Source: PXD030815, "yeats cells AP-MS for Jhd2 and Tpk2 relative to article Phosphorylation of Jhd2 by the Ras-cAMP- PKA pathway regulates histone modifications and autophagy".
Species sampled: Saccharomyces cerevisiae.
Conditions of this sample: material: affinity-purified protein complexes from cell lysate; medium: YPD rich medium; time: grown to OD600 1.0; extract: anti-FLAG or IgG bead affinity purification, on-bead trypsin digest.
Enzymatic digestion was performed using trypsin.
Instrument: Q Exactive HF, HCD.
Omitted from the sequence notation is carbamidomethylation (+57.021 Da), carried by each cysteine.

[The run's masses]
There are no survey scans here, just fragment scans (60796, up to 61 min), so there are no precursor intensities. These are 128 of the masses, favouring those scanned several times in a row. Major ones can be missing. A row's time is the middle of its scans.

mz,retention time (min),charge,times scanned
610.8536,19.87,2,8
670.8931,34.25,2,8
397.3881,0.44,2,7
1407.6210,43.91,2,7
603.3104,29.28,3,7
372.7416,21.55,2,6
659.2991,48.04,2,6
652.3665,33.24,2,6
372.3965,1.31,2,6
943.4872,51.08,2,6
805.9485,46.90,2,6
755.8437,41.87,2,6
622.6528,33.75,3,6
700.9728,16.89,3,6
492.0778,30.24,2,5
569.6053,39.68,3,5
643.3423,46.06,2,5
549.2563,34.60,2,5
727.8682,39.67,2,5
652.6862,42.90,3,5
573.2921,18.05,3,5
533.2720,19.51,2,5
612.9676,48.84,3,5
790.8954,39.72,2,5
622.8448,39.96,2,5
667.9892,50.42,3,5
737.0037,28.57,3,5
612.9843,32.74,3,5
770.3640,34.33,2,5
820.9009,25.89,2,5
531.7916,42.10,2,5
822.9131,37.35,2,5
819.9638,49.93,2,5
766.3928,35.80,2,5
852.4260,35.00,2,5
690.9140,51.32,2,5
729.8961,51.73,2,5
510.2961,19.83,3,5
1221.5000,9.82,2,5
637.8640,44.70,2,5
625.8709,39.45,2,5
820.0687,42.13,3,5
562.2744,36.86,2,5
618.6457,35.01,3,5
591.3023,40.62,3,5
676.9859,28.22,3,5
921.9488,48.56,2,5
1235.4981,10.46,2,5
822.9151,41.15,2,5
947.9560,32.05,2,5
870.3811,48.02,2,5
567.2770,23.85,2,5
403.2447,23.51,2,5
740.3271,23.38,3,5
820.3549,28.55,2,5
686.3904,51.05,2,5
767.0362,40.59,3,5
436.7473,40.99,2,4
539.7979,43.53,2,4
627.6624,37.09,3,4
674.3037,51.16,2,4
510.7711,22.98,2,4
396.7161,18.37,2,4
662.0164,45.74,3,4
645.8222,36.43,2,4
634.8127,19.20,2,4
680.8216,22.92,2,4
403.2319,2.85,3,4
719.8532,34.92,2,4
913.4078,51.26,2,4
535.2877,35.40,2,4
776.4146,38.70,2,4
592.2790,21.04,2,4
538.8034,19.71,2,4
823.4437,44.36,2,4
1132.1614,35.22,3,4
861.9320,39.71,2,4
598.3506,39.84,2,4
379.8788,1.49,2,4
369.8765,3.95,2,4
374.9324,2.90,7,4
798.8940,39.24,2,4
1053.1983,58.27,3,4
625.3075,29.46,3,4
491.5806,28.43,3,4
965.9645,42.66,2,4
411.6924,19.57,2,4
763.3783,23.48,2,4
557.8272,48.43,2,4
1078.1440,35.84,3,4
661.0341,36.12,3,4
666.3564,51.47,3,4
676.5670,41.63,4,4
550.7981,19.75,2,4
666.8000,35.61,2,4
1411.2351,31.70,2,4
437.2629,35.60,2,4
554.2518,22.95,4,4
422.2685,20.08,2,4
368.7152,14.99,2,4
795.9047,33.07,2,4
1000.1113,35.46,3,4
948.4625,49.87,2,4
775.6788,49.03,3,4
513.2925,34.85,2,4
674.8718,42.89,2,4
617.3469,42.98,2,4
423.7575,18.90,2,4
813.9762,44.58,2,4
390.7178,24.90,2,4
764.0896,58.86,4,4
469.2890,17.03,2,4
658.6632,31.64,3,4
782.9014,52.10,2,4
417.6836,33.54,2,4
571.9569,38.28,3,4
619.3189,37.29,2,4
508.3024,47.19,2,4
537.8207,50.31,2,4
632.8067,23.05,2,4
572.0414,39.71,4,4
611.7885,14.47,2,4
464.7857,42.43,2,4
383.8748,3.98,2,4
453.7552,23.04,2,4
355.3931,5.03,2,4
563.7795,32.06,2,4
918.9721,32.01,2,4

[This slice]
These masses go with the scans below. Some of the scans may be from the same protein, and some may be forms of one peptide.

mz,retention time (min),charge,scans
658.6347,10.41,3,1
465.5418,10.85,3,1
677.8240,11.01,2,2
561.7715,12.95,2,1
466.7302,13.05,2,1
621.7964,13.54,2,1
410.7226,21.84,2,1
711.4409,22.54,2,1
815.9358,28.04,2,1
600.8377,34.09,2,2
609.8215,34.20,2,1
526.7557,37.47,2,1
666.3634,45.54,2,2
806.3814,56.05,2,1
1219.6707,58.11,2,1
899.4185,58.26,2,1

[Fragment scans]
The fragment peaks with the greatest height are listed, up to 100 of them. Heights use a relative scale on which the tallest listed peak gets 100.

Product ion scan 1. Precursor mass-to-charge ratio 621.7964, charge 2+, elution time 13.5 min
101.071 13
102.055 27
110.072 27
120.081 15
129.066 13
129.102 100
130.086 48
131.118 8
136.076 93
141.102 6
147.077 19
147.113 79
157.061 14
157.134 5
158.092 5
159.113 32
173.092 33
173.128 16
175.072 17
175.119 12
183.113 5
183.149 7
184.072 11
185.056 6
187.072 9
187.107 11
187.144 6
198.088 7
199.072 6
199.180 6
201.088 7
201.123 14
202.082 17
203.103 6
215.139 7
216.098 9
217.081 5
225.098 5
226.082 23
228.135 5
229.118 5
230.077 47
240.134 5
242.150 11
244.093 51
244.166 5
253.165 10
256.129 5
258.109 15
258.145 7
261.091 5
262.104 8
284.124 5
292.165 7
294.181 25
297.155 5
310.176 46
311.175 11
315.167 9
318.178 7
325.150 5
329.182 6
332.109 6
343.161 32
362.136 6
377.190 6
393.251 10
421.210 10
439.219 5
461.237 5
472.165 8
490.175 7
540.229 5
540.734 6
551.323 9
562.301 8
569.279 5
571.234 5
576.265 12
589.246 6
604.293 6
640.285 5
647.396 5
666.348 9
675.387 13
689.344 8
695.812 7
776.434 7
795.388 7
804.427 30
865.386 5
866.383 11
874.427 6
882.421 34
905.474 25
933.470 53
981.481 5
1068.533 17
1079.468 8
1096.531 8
Top hit: SSSVSEDSAVFK (firm, 99%)
Source protein: Fatty acid synthase subunit beta (FAS1, P07149)
Fragment matches: 102.055 imm. E, 120.081 imm. F, 129.102 y1-18, 130.086 y1-17, 147.077 a2, 147.113 y1, 157.061 b2-18, 175.072 b2, 240.134 int SAV-18, 244.093 b3-18, 258.145 int SAV, 262.104 b3, 294.181 y2, 332.109 int SED, 343.161 b4-18, 393.251 y3, 551.323 y5, 569.279 y11-18^2, 666.348 y6, 795.388 y7, 882.421 y8, 981.481 y9

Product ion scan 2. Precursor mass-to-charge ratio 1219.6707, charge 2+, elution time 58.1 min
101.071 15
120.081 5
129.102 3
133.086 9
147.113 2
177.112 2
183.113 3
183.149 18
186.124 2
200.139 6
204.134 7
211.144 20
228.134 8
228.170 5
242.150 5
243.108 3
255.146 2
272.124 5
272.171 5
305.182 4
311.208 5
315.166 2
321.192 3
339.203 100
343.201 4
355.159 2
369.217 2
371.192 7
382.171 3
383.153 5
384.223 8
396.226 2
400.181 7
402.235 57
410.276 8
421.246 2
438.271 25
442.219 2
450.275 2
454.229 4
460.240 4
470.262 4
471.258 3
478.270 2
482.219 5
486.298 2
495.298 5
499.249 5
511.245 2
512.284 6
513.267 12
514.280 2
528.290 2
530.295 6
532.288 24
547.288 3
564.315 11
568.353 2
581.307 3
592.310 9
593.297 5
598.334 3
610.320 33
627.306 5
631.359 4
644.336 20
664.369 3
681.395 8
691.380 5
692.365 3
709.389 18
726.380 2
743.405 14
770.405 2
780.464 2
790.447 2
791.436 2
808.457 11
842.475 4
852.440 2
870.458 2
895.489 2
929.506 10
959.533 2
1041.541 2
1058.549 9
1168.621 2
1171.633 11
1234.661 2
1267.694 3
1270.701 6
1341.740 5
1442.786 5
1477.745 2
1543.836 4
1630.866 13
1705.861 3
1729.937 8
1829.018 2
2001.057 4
Top hit: PLQVGDVVSTTAVIESVVNQPTGK (good, 90%)
Source protein: Fatty acid synthase subunit beta (FAS1, P07149)
Fragment matches: 101.071 imm. Q, 129.102 y1-18, 147.113 y1, 183.149 a2, 186.124 y2-18, 200.139 int QV-28, 204.134 y2, 211.144 b2, 228.134 int QV, 242.150 int LQ, 243.108 int NQ, 272.124 int VGD, 305.182 y3, 311.208 a3, 321.192 b3-18, 339.203 b3, 371.192 int VGDV, 384.223 y4-18, 400.181 int QVGD, 402.235 y4, 410.276 a4, 421.246 b4-17, 438.271 b4, 478.270 b5-17, 495.298 b5, 512.284 y5-18, 513.267 y5-17, 530.295 y5, 592.310 b6-18, 593.297 b6-17, 610.320 b6, 627.306 y6-17, 644.336 y6, 681.395 a7, 691.380 b7-18, 692.365 b7-17, 709.389 b7, 726.380 y7-17, 743.405 y7, 780.464 a8, 790.447 b8-18, 791.436 b8-17, 808.457 b8, 842.475 y8, 895.489 b9, 929.506 y9, 1058.549 y10, 1168.621 b12, 1171.633 y11, 1267.694 b13, 1270.701 y12, 1341.740 y13, 1442.786 y14, 1543.836 y15, 1630.866 y16, 1729.937 y17, 1829.018 y18, 2001.057 y20

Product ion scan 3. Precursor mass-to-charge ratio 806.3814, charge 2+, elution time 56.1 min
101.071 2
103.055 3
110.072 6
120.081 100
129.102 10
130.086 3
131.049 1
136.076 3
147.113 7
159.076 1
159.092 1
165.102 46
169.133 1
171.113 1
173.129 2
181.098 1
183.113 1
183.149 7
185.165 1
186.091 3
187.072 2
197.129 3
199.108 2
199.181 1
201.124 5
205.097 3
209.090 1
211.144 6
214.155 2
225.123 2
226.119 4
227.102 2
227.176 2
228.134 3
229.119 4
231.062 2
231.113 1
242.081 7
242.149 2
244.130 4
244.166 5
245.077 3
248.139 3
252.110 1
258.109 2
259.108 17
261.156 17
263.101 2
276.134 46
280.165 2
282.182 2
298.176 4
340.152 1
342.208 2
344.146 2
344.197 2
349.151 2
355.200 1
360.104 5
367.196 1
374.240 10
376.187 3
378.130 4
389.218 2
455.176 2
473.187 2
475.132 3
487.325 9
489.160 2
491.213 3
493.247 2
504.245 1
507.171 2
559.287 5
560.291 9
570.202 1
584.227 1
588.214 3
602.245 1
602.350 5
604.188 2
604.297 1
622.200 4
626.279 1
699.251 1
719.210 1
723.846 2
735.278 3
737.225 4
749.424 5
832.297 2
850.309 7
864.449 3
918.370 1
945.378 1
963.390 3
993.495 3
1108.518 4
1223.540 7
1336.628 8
Top hit: FQLDDEDFDLLNK (firm, 99%)
Source protein: Fatty acid synthase subunit beta (FAS1, P07149)
Fragment matches: 101.071 imm. Q, 120.081 imm. F, 129.102 y1-18, 130.086 y1-17, 147.113 y1, 199.181 int LL-28, 201.124 int LD-28, 214.155 int QL-28, 227.176 int LL, 228.134 int LN, 229.119 int LD, 231.062 int DD, 242.149 int QL, 244.130 y2-17, 245.077 int DE, 248.139 a2, 259.108 b2-17, 261.156 y2, 263.101 int DF, 276.134 b2, 344.146 int LDD, 360.104 int DDE, 374.240 y3, 376.187 int FDL, 378.130 int DFD, 389.218 b3, 473.187 int LDDE, 475.132 int DDED, 487.325 y4, 491.213 int DFDL, 504.245 b4, 507.171 int DEDF, 602.245 b5-17, 602.350 y5, 723.846 y12-18^2, 749.424 y6, 864.449 y7, 993.495 y8, 1108.518 y9, 1223.540 y10, 1336.628 y11

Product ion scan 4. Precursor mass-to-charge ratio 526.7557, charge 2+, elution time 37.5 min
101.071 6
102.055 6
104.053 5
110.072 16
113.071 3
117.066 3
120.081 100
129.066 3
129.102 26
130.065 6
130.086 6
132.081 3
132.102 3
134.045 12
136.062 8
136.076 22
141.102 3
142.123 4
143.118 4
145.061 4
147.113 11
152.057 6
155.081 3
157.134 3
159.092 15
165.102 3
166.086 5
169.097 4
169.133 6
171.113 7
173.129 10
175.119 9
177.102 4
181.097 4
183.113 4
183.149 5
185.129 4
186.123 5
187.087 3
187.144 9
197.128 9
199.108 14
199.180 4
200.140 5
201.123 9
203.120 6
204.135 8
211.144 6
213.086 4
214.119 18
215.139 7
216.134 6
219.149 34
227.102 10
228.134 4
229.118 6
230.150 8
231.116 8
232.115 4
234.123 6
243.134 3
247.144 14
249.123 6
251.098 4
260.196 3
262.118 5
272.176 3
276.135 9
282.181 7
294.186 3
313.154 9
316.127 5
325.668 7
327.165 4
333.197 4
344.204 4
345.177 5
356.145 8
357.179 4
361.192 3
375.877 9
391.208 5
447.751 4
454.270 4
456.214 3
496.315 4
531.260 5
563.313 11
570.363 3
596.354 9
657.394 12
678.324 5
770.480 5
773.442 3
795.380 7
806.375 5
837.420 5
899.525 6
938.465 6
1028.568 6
Top hit: SKEWFQLD (fair, 70%)
Source protein: Fatty acid synthase subunit beta (FAS1, P07149), if the peptide is right
Fragment matches: 101.071 imm. Q, 102.055 imm. E, 120.081 imm. F, 134.045 y1, 159.092 imm. W, 199.108 b2-17, 216.134 b2, 229.118 y2-18, 327.165 b3-18, 345.177 b3, 357.179 y3-18, 531.260 b4, 678.324 b5, 806.375 b6

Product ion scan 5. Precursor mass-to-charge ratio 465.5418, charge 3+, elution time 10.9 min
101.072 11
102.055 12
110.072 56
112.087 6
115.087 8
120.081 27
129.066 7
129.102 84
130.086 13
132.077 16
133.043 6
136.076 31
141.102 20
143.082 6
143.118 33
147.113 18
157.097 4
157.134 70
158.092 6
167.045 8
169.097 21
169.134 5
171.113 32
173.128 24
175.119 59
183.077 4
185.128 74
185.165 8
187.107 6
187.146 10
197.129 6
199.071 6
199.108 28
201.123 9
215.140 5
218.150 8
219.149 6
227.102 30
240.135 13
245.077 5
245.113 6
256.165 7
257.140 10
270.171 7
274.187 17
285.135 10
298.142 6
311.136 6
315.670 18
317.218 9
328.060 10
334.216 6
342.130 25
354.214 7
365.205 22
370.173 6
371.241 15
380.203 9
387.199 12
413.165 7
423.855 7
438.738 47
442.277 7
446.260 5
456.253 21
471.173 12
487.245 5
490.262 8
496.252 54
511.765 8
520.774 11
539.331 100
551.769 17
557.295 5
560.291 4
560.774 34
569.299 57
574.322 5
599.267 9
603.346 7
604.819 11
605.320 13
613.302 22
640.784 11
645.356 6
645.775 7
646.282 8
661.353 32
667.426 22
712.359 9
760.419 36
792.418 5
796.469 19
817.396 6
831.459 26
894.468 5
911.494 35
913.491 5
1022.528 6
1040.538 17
Top hit: NCEDFVSRPDR (firm, 99%)
Source protein: Fatty acid synthase subunit beta (FAS1, P07149)
Fragment matches: 102.055 imm. E, 112.087 imm. R-17, 120.081 imm. F, 133.043 imm. C(cam), 158.092 y1-17, 175.119 y1, 315.670 y5^2, 365.205 y6^2, 370.173 y3-17, 387.199 y3, 438.738 y7^2, 487.245 y8-18^2, 496.252 y8^2, 551.769 y9-18^2, 560.774 y9^2, 613.302 y5-17, 640.784 y10^2

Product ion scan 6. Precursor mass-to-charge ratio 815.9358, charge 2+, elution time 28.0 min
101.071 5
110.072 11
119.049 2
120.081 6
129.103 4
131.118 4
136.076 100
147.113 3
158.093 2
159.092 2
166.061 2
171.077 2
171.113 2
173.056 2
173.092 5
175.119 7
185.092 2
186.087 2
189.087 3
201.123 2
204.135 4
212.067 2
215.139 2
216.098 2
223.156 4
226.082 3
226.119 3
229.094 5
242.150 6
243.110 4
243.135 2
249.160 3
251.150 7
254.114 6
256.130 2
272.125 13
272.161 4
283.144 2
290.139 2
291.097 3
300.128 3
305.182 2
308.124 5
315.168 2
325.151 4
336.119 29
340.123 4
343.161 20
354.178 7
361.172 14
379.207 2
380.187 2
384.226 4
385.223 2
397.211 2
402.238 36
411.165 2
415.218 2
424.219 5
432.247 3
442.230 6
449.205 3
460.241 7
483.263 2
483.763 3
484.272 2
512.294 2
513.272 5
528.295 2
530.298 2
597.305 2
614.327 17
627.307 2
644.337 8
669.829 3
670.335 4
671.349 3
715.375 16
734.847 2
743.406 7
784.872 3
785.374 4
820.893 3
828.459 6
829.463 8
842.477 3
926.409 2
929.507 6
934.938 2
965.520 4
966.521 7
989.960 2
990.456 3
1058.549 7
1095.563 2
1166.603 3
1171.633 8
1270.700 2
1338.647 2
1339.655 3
Relative to scan 2, this peptide measures about 807.47 Da lighter. Shared peaks include scan 2's y5, y6, y7, y8, y9, y10, y11 and y12.
Top hit: STTAVIESVVNQPTGK (firm, 99%)
Source protein: Fatty acid synthase subunit beta (FAS1, P07149)
Fragment matches: 101.071 imm. Q, 129.103 y1-18, 147.113 y1, 171.077 b2-18, 189.087 b2, 204.135 y2, 256.130 int PTG, 272.125 b3-18, 272.161 int TAV, 290.139 b3, 305.182 y3, 343.161 b4-18, 361.172 b4, 384.226 y4-18, 402.238 y4, 415.218 int ESVV, 432.247 a5, 442.230 b5-18, 460.241 b5, 513.272 y5-17, 530.298 y5, 627.307 y6-17, 644.337 y6, 743.406 y7, 842.477 y8, 929.507 y9, 1058.549 y10, 1171.633 y11, 1270.700 y12

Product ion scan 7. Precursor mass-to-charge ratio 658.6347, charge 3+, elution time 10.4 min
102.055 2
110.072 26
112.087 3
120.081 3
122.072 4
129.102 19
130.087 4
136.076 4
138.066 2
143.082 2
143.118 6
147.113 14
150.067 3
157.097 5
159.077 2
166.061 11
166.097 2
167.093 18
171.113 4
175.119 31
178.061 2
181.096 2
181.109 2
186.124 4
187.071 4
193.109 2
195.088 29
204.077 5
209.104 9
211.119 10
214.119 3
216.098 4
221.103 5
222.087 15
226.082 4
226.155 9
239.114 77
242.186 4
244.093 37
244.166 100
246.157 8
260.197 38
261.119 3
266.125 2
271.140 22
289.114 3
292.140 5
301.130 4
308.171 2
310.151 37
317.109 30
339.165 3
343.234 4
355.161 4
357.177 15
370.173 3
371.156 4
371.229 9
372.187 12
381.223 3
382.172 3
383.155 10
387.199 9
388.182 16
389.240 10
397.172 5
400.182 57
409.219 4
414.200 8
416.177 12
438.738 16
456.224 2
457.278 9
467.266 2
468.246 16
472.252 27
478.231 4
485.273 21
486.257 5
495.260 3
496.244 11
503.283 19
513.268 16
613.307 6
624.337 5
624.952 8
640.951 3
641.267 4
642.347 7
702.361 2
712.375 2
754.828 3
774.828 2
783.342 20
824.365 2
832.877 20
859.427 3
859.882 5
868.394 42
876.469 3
Against scan 5, the neutral mass is about 579.28 Da heavier. The peaks in common include that scan's y1, y3 and y7^2.
Top hit: THAVGNNCEDFVSRPDR (firm, 99%)
Source protein: Fatty acid synthase subunit beta (FAS1, P07149)
Fragment matches: 102.055 imm. E, 110.072 imm. H, 112.087 imm. R-17, 120.081 imm. F, 175.119 y1, 211.119 a2, 221.103 b2-18, 239.114 b2, 271.140 int VGN, 292.140 b3-18, 308.171 int HAV, 310.151 b3, 370.173 y3-17, 381.223 a4, 387.199 y3, 409.219 b4, 438.738 y7^2, 456.224 int SRPD, 613.307 y5-17, 624.952 y16^3, 712.375 y6-17, 754.828 y12^2, 774.828 y13-17^2, 783.342 y13^2, 824.365 y14-17^2, 832.877 y14^2, 859.882 y15-17^2, 868.394 y15^2, 876.469 y7

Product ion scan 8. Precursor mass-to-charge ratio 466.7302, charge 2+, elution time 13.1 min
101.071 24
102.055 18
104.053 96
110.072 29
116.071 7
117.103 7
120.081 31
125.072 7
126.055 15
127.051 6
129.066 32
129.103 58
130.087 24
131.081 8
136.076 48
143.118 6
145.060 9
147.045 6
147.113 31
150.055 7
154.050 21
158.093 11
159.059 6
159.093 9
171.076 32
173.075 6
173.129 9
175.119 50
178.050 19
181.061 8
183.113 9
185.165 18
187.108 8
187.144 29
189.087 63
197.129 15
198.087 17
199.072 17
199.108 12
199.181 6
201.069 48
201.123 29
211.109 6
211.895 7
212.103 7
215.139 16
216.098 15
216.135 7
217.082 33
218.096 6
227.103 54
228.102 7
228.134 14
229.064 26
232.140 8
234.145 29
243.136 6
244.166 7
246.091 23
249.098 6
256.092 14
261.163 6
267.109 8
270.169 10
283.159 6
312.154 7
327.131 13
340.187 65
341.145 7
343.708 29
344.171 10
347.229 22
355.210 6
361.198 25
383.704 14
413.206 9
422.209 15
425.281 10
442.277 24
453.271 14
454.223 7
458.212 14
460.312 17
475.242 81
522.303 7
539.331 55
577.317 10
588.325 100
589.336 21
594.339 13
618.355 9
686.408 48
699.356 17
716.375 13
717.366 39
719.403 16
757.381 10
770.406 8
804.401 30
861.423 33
Top hit: AGSEINWR (good, 90%)
Source protein: Fatty acid synthase subunit beta (FAS1, P07149)
Fragment matches: 101.071 a2, 102.055 imm. E, 129.066 b2, 158.093 y1-17, 159.093 imm. W, 175.119 y1, 198.087 b3-18, 216.098 b3, 327.131 b4-18, 344.171 y2-17, 361.198 y2, 422.209 y7-18^2, 475.242 y3, 588.325 y4, 699.356 y5-18, 717.366 y5, 804.401 y6, 861.423 y7

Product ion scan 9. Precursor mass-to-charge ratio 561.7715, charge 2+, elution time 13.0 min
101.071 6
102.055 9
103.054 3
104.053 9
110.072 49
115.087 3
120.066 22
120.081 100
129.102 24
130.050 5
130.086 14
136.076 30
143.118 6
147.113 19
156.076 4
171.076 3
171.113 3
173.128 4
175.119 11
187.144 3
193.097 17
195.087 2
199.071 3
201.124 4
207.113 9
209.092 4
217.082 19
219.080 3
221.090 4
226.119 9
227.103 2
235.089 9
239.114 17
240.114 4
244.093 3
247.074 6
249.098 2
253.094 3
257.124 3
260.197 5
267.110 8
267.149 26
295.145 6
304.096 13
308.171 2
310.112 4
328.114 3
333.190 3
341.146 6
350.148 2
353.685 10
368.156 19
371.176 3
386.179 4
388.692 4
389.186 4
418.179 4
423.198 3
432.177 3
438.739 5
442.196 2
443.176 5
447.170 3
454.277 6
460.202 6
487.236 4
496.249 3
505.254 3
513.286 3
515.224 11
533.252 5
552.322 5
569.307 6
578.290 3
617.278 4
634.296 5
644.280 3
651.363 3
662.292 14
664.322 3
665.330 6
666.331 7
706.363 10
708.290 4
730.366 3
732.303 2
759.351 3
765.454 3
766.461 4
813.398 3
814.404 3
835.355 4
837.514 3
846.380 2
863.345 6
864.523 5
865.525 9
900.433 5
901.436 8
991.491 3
Top hit: MDGIHDGHIK (firm, 99%)
Source protein: Fatty acid synthase subunit beta (FAS1, P07149)
Fragment matches: 104.053 imm. M, 110.072 imm. H, 129.102 y1-18, 130.086 y1-17, 147.113 y1, 219.080 a2, 247.074 b2, 260.197 y2, 304.096 b3, 308.171 int GIH, 310.112 int HDG, 353.685 y6^2, 423.198 int DGIH, 432.177 b8^2, 438.739 y8^2, 454.277 y4, 496.249 y9^2, 569.307 y5, 706.363 y6, 835.355 a8, 863.345 b8, 991.491 y9

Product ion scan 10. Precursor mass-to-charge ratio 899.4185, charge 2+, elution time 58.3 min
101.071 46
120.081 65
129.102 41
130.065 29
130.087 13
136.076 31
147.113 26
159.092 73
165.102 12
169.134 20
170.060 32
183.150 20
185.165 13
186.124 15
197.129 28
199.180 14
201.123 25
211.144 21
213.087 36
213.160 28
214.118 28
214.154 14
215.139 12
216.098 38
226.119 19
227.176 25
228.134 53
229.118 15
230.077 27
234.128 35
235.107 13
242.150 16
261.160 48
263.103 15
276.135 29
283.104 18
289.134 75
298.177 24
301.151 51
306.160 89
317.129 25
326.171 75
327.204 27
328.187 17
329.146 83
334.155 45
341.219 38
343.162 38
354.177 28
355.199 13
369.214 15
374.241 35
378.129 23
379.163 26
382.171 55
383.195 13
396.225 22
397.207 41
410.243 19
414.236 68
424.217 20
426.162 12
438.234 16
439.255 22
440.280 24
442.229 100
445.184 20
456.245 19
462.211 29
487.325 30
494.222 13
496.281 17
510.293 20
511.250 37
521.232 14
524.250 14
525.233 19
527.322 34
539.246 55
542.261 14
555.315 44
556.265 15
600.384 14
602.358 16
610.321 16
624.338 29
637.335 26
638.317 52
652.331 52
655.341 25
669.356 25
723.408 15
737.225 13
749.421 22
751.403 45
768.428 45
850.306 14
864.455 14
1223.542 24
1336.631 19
Compared with scan 3, the neutral mass is about 186.07 Da heavier. The peaks in common include that scan's y2, y3, y4, y5, y6, y7, y10 and y11. Moved by the same mass: scan 3's b2 to 462.211 (b3 here).
Top hit: WFQLDDEDFDLLNK (firm, 99%)
Source protein: Fatty acid synthase subunit beta (FAS1, P07149)
Fragment matches: 101.071 imm. Q, 120.081 imm. F, 129.102 y1-18, 130.087 y1-17, 147.113 y1, 159.092 imm. W, 261.160 y2, 306.160 a2, 334.155 b2, 374.241 y3, 424.217 y7-17^2, 445.184 b3-17, 462.211 b3, 487.325 y4, 602.358 y5, 749.421 y6, 864.455 y7, 1223.542 y10, 1336.631 y11

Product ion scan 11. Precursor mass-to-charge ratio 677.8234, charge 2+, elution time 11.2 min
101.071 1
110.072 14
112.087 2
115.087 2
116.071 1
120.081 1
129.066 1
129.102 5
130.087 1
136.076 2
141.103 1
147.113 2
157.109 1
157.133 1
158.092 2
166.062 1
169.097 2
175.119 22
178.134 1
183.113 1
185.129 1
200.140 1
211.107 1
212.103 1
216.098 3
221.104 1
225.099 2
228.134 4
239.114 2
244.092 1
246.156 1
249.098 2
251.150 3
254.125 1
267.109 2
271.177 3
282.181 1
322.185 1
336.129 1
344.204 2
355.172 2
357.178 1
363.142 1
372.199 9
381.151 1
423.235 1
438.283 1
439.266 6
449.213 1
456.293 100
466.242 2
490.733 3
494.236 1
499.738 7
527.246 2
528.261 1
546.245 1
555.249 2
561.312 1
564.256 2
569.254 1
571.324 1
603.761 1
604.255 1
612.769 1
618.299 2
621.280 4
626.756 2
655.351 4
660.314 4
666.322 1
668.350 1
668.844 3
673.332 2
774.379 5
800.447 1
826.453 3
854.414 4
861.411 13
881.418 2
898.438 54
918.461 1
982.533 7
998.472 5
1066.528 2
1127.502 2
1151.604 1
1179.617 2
Top hit: INEHSTSYTFR (firm, 99%)
Source protein: Fatty acid synthase subunit beta (FAS1, P07149)
Fragment matches: 110.072 imm. H, 112.087 imm. R-17, 120.081 imm. F, 136.076 imm. Y, 157.109 y1-18, 158.092 y1-17, 175.119 y1, 200.140 a2, 211.107 b2-17, 228.134 b2, 322.185 y2, 357.178 b3, 363.142 int NEH-18, 381.151 int NEH, 423.235 y3, 466.242 a4, 490.733 y8-18^2, 494.236 b4, 499.738 y8^2, 555.249 y9-18^2, 564.256 y9^2, 612.769 y10-17^2, 621.280 y10^2, 673.332 y5, 774.379 y6, 861.411 y7, 998.472 y8, 1127.502 y9

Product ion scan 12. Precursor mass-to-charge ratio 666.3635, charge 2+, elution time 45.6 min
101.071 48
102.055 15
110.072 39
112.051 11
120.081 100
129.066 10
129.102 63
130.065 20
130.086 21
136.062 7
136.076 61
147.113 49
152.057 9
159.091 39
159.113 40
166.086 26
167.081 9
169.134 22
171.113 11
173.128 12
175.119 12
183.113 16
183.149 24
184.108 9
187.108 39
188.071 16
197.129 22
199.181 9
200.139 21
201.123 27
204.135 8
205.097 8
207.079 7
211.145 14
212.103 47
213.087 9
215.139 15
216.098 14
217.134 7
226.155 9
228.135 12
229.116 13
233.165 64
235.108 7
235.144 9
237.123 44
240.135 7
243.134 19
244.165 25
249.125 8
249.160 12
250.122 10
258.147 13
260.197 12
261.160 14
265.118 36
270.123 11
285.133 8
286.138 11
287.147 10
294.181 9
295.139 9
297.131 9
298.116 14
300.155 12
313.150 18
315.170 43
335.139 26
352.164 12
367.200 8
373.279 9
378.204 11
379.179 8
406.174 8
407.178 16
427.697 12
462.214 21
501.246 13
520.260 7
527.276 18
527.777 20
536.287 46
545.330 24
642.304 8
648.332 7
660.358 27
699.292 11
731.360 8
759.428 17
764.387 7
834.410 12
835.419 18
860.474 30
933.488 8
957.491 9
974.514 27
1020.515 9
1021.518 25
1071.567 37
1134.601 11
Top hit: IFPNTVDGDLLK (firm, 99%)
Source protein: Fatty acid synthase subunit beta (FAS1, P07149)
Fragment matches: 120.081 imm. F, 129.102 y1-18, 130.086 y1-17, 147.113 y1, 233.165 a2, 260.197 y2, 261.160 b2, 286.138 int GDL, 295.139 int PNT-18, 313.150 int PNT, 373.279 y3, 527.276 y10-18^2, 527.777 y10-17^2, 536.287 y10^2, 545.330 y5, 660.358 y6, 759.428 y7, 860.474 y8, 957.491 y9-17, 974.514 y9, 1071.567 y10

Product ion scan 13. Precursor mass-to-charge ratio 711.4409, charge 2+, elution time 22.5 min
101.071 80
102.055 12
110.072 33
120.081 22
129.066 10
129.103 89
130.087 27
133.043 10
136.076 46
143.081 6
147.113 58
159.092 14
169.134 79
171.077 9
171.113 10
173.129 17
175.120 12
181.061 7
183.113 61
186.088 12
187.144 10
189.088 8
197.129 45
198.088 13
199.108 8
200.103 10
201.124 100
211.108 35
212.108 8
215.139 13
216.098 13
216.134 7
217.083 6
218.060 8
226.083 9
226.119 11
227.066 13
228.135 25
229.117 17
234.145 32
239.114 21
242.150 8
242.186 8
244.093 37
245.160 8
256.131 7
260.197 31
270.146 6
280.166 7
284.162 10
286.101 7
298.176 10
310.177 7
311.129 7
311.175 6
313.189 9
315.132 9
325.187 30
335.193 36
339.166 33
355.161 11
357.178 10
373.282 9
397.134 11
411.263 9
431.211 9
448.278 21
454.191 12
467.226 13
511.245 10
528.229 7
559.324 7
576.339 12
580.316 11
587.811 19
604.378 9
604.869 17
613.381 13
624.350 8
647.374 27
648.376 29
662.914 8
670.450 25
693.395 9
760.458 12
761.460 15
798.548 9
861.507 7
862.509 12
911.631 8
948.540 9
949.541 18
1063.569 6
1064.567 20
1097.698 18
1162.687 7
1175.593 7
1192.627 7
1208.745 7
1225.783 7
Top hit: PVQGELKPTVILK (firm, 99%)
Source protein: Fatty acid synthase subunit beta (FAS1, P07149)
Fragment matches: 101.071 imm. Q, 102.055 imm. E, 129.103 y1-18, 130.087 y1-17, 147.113 y1, 169.134 a2, 197.129 b2, 242.186 y2-18, 260.197 y2, 280.166 int PTV-18, 298.176 int PTV, 315.132 int QGE, 325.187 b3, 373.282 y3, 411.263 int PTVI, 604.378 y11-18^2, 604.869 y11-17^2, 613.381 y11^2, 662.914 y12^2, 670.450 y6, 798.548 y7, 911.631 y8, 1097.698 y10, 1162.687 b11

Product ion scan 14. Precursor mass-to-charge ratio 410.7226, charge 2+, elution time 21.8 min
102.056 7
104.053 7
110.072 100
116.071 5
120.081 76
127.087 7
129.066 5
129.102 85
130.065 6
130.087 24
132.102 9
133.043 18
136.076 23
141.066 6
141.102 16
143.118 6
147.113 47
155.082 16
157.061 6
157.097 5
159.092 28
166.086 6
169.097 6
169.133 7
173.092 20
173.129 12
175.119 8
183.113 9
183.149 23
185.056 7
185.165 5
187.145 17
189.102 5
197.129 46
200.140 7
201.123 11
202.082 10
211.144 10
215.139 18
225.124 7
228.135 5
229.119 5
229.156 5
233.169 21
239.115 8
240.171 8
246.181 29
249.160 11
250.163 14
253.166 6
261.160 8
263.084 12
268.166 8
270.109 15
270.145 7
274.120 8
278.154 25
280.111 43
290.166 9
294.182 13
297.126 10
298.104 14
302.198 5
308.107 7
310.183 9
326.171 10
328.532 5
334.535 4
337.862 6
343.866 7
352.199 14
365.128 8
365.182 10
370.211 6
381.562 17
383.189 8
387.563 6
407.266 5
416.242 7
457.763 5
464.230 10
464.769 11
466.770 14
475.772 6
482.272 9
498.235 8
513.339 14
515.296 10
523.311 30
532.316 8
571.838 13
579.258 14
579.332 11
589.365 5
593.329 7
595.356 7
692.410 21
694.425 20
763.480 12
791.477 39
Top hit: no reliable match

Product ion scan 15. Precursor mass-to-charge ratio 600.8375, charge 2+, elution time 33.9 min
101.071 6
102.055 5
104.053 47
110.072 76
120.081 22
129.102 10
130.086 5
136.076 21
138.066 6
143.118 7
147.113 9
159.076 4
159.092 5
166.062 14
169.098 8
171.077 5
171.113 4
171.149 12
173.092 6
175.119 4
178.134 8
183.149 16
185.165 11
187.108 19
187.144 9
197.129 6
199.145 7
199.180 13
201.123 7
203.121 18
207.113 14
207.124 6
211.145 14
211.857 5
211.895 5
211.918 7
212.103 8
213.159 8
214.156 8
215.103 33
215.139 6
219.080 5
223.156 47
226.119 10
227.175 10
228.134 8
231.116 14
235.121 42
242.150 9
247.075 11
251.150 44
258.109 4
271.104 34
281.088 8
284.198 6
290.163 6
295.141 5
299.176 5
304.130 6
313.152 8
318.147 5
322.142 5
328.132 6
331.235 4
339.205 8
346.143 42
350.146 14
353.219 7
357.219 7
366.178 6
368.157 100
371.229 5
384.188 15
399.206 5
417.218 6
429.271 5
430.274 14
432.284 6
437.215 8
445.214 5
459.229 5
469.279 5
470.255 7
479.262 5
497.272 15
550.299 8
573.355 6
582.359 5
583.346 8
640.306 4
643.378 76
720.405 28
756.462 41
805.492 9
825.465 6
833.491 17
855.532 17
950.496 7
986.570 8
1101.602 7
Top hit: VDMVLPNTALK (firm, 99%)
Source protein: Fatty acid synthase subunit beta (FAS1, P07149)
Fragment matches: 104.053 imm. M, 129.102 y1-18, 130.086 y1-17, 147.113 y1, 187.108 a2, 215.103 b2, 295.141 int PNT-18, 313.152 int PNT, 318.147 a3, 328.132 b3-18, 331.235 y3, 346.143 b3, 384.188 int PNTA, 417.218 a4, 432.284 y4, 445.214 b4, 459.229 int DMVL, 497.272 int PNTAL, 643.378 y6, 756.462 y7, 855.532 y8, 986.570 y9, 1101.602 y10

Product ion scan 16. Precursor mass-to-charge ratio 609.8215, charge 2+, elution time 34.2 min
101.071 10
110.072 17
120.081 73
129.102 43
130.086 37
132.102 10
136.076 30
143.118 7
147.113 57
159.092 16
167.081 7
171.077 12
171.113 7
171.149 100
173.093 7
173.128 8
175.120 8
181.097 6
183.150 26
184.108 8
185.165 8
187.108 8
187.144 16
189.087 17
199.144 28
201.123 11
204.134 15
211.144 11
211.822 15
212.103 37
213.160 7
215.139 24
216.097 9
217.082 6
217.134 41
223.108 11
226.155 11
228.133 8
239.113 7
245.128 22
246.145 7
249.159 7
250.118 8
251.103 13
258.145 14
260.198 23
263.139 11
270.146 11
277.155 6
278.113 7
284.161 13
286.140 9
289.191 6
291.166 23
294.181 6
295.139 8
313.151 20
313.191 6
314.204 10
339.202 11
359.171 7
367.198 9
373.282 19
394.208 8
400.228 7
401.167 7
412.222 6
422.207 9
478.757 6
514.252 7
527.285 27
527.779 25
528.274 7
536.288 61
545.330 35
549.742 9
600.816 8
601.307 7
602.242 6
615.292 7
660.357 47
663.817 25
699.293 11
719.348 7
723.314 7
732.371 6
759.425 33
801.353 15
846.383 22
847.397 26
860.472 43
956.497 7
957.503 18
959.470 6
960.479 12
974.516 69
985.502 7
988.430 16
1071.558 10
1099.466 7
Compared with scan 12, this peptide measures about 113.08 Da lighter. Shared peaks include that scan's y2, y3, y5, y6, y7, y8, y9 and y10^2.
Top hit: FPNTVDGDLLK (firm, 99%)
Source protein: Fatty acid synthase subunit beta (FAS1, P07149)
Fragment matches: 120.081 imm. F, 129.102 y1-18, 130.086 y1-17, 147.113 y1, 217.134 a2, 245.128 b2, 260.198 y2, 286.140 int GDL, 295.139 int PNT-18, 313.151 int PNT, 359.171 b3, 373.282 y3, 401.167 int DGDL, 412.222 int PNTV, 478.757 y9-18^2, 527.285 y10-18^2, 527.779 y10-17^2, 536.288 y10^2, 545.330 y5, 600.816 parent-18^2, 601.307 parent-17^2, 660.357 y6, 759.425 y7, 860.472 y8, 956.497 y9-18, 974.516 y9

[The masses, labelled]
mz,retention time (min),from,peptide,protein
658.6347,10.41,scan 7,THAVGNNCEDFVSRPDR,FAS1
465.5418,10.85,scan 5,NCEDFVSRPDR,FAS1
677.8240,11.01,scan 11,INEHSTSYTFR,FAS1
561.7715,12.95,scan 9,MDGIHDGHIK,FAS1
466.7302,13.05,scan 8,AGSEINWR,FAS1
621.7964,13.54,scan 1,SSSVSEDSAVFK,FAS1
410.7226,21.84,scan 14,not assigned,-
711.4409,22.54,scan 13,PVQGELKPTVILK,FAS1
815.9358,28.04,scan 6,STTAVIESVVNQPTGK,FAS1
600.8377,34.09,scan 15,VDMVLPNTALK,FAS1
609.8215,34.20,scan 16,FPNTVDGDLLK,FAS1
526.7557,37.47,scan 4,SKEWFQLD (uncertain),"FAS1, if the peptide is right"
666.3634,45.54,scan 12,IFPNTVDGDLLK,FAS1
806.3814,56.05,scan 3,FQLDDEDFDLLNK,FAS1
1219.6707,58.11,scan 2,PLQVGDVVSTTAVIESVVNQPTGK,FAS1
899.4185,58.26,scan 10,WFQLDDEDFDLLNK,FAS1

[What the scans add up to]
- Scans 1, 2, 3, 5, 6, 7, 8, 9, 10, 11, 12, 13, 15 and 16: 14 peptides of Fatty acid synthase subunit beta (FAS1, P07149). These scans cover residues 1074-1083, 1117-1128, 1143-1150, 1200-1212, 1301-1317, 1338-1349, 1365-1388, 1449-1462, 1613-1623 and 1755-1765 of its 2051 residues. Scan 4 may belong here too.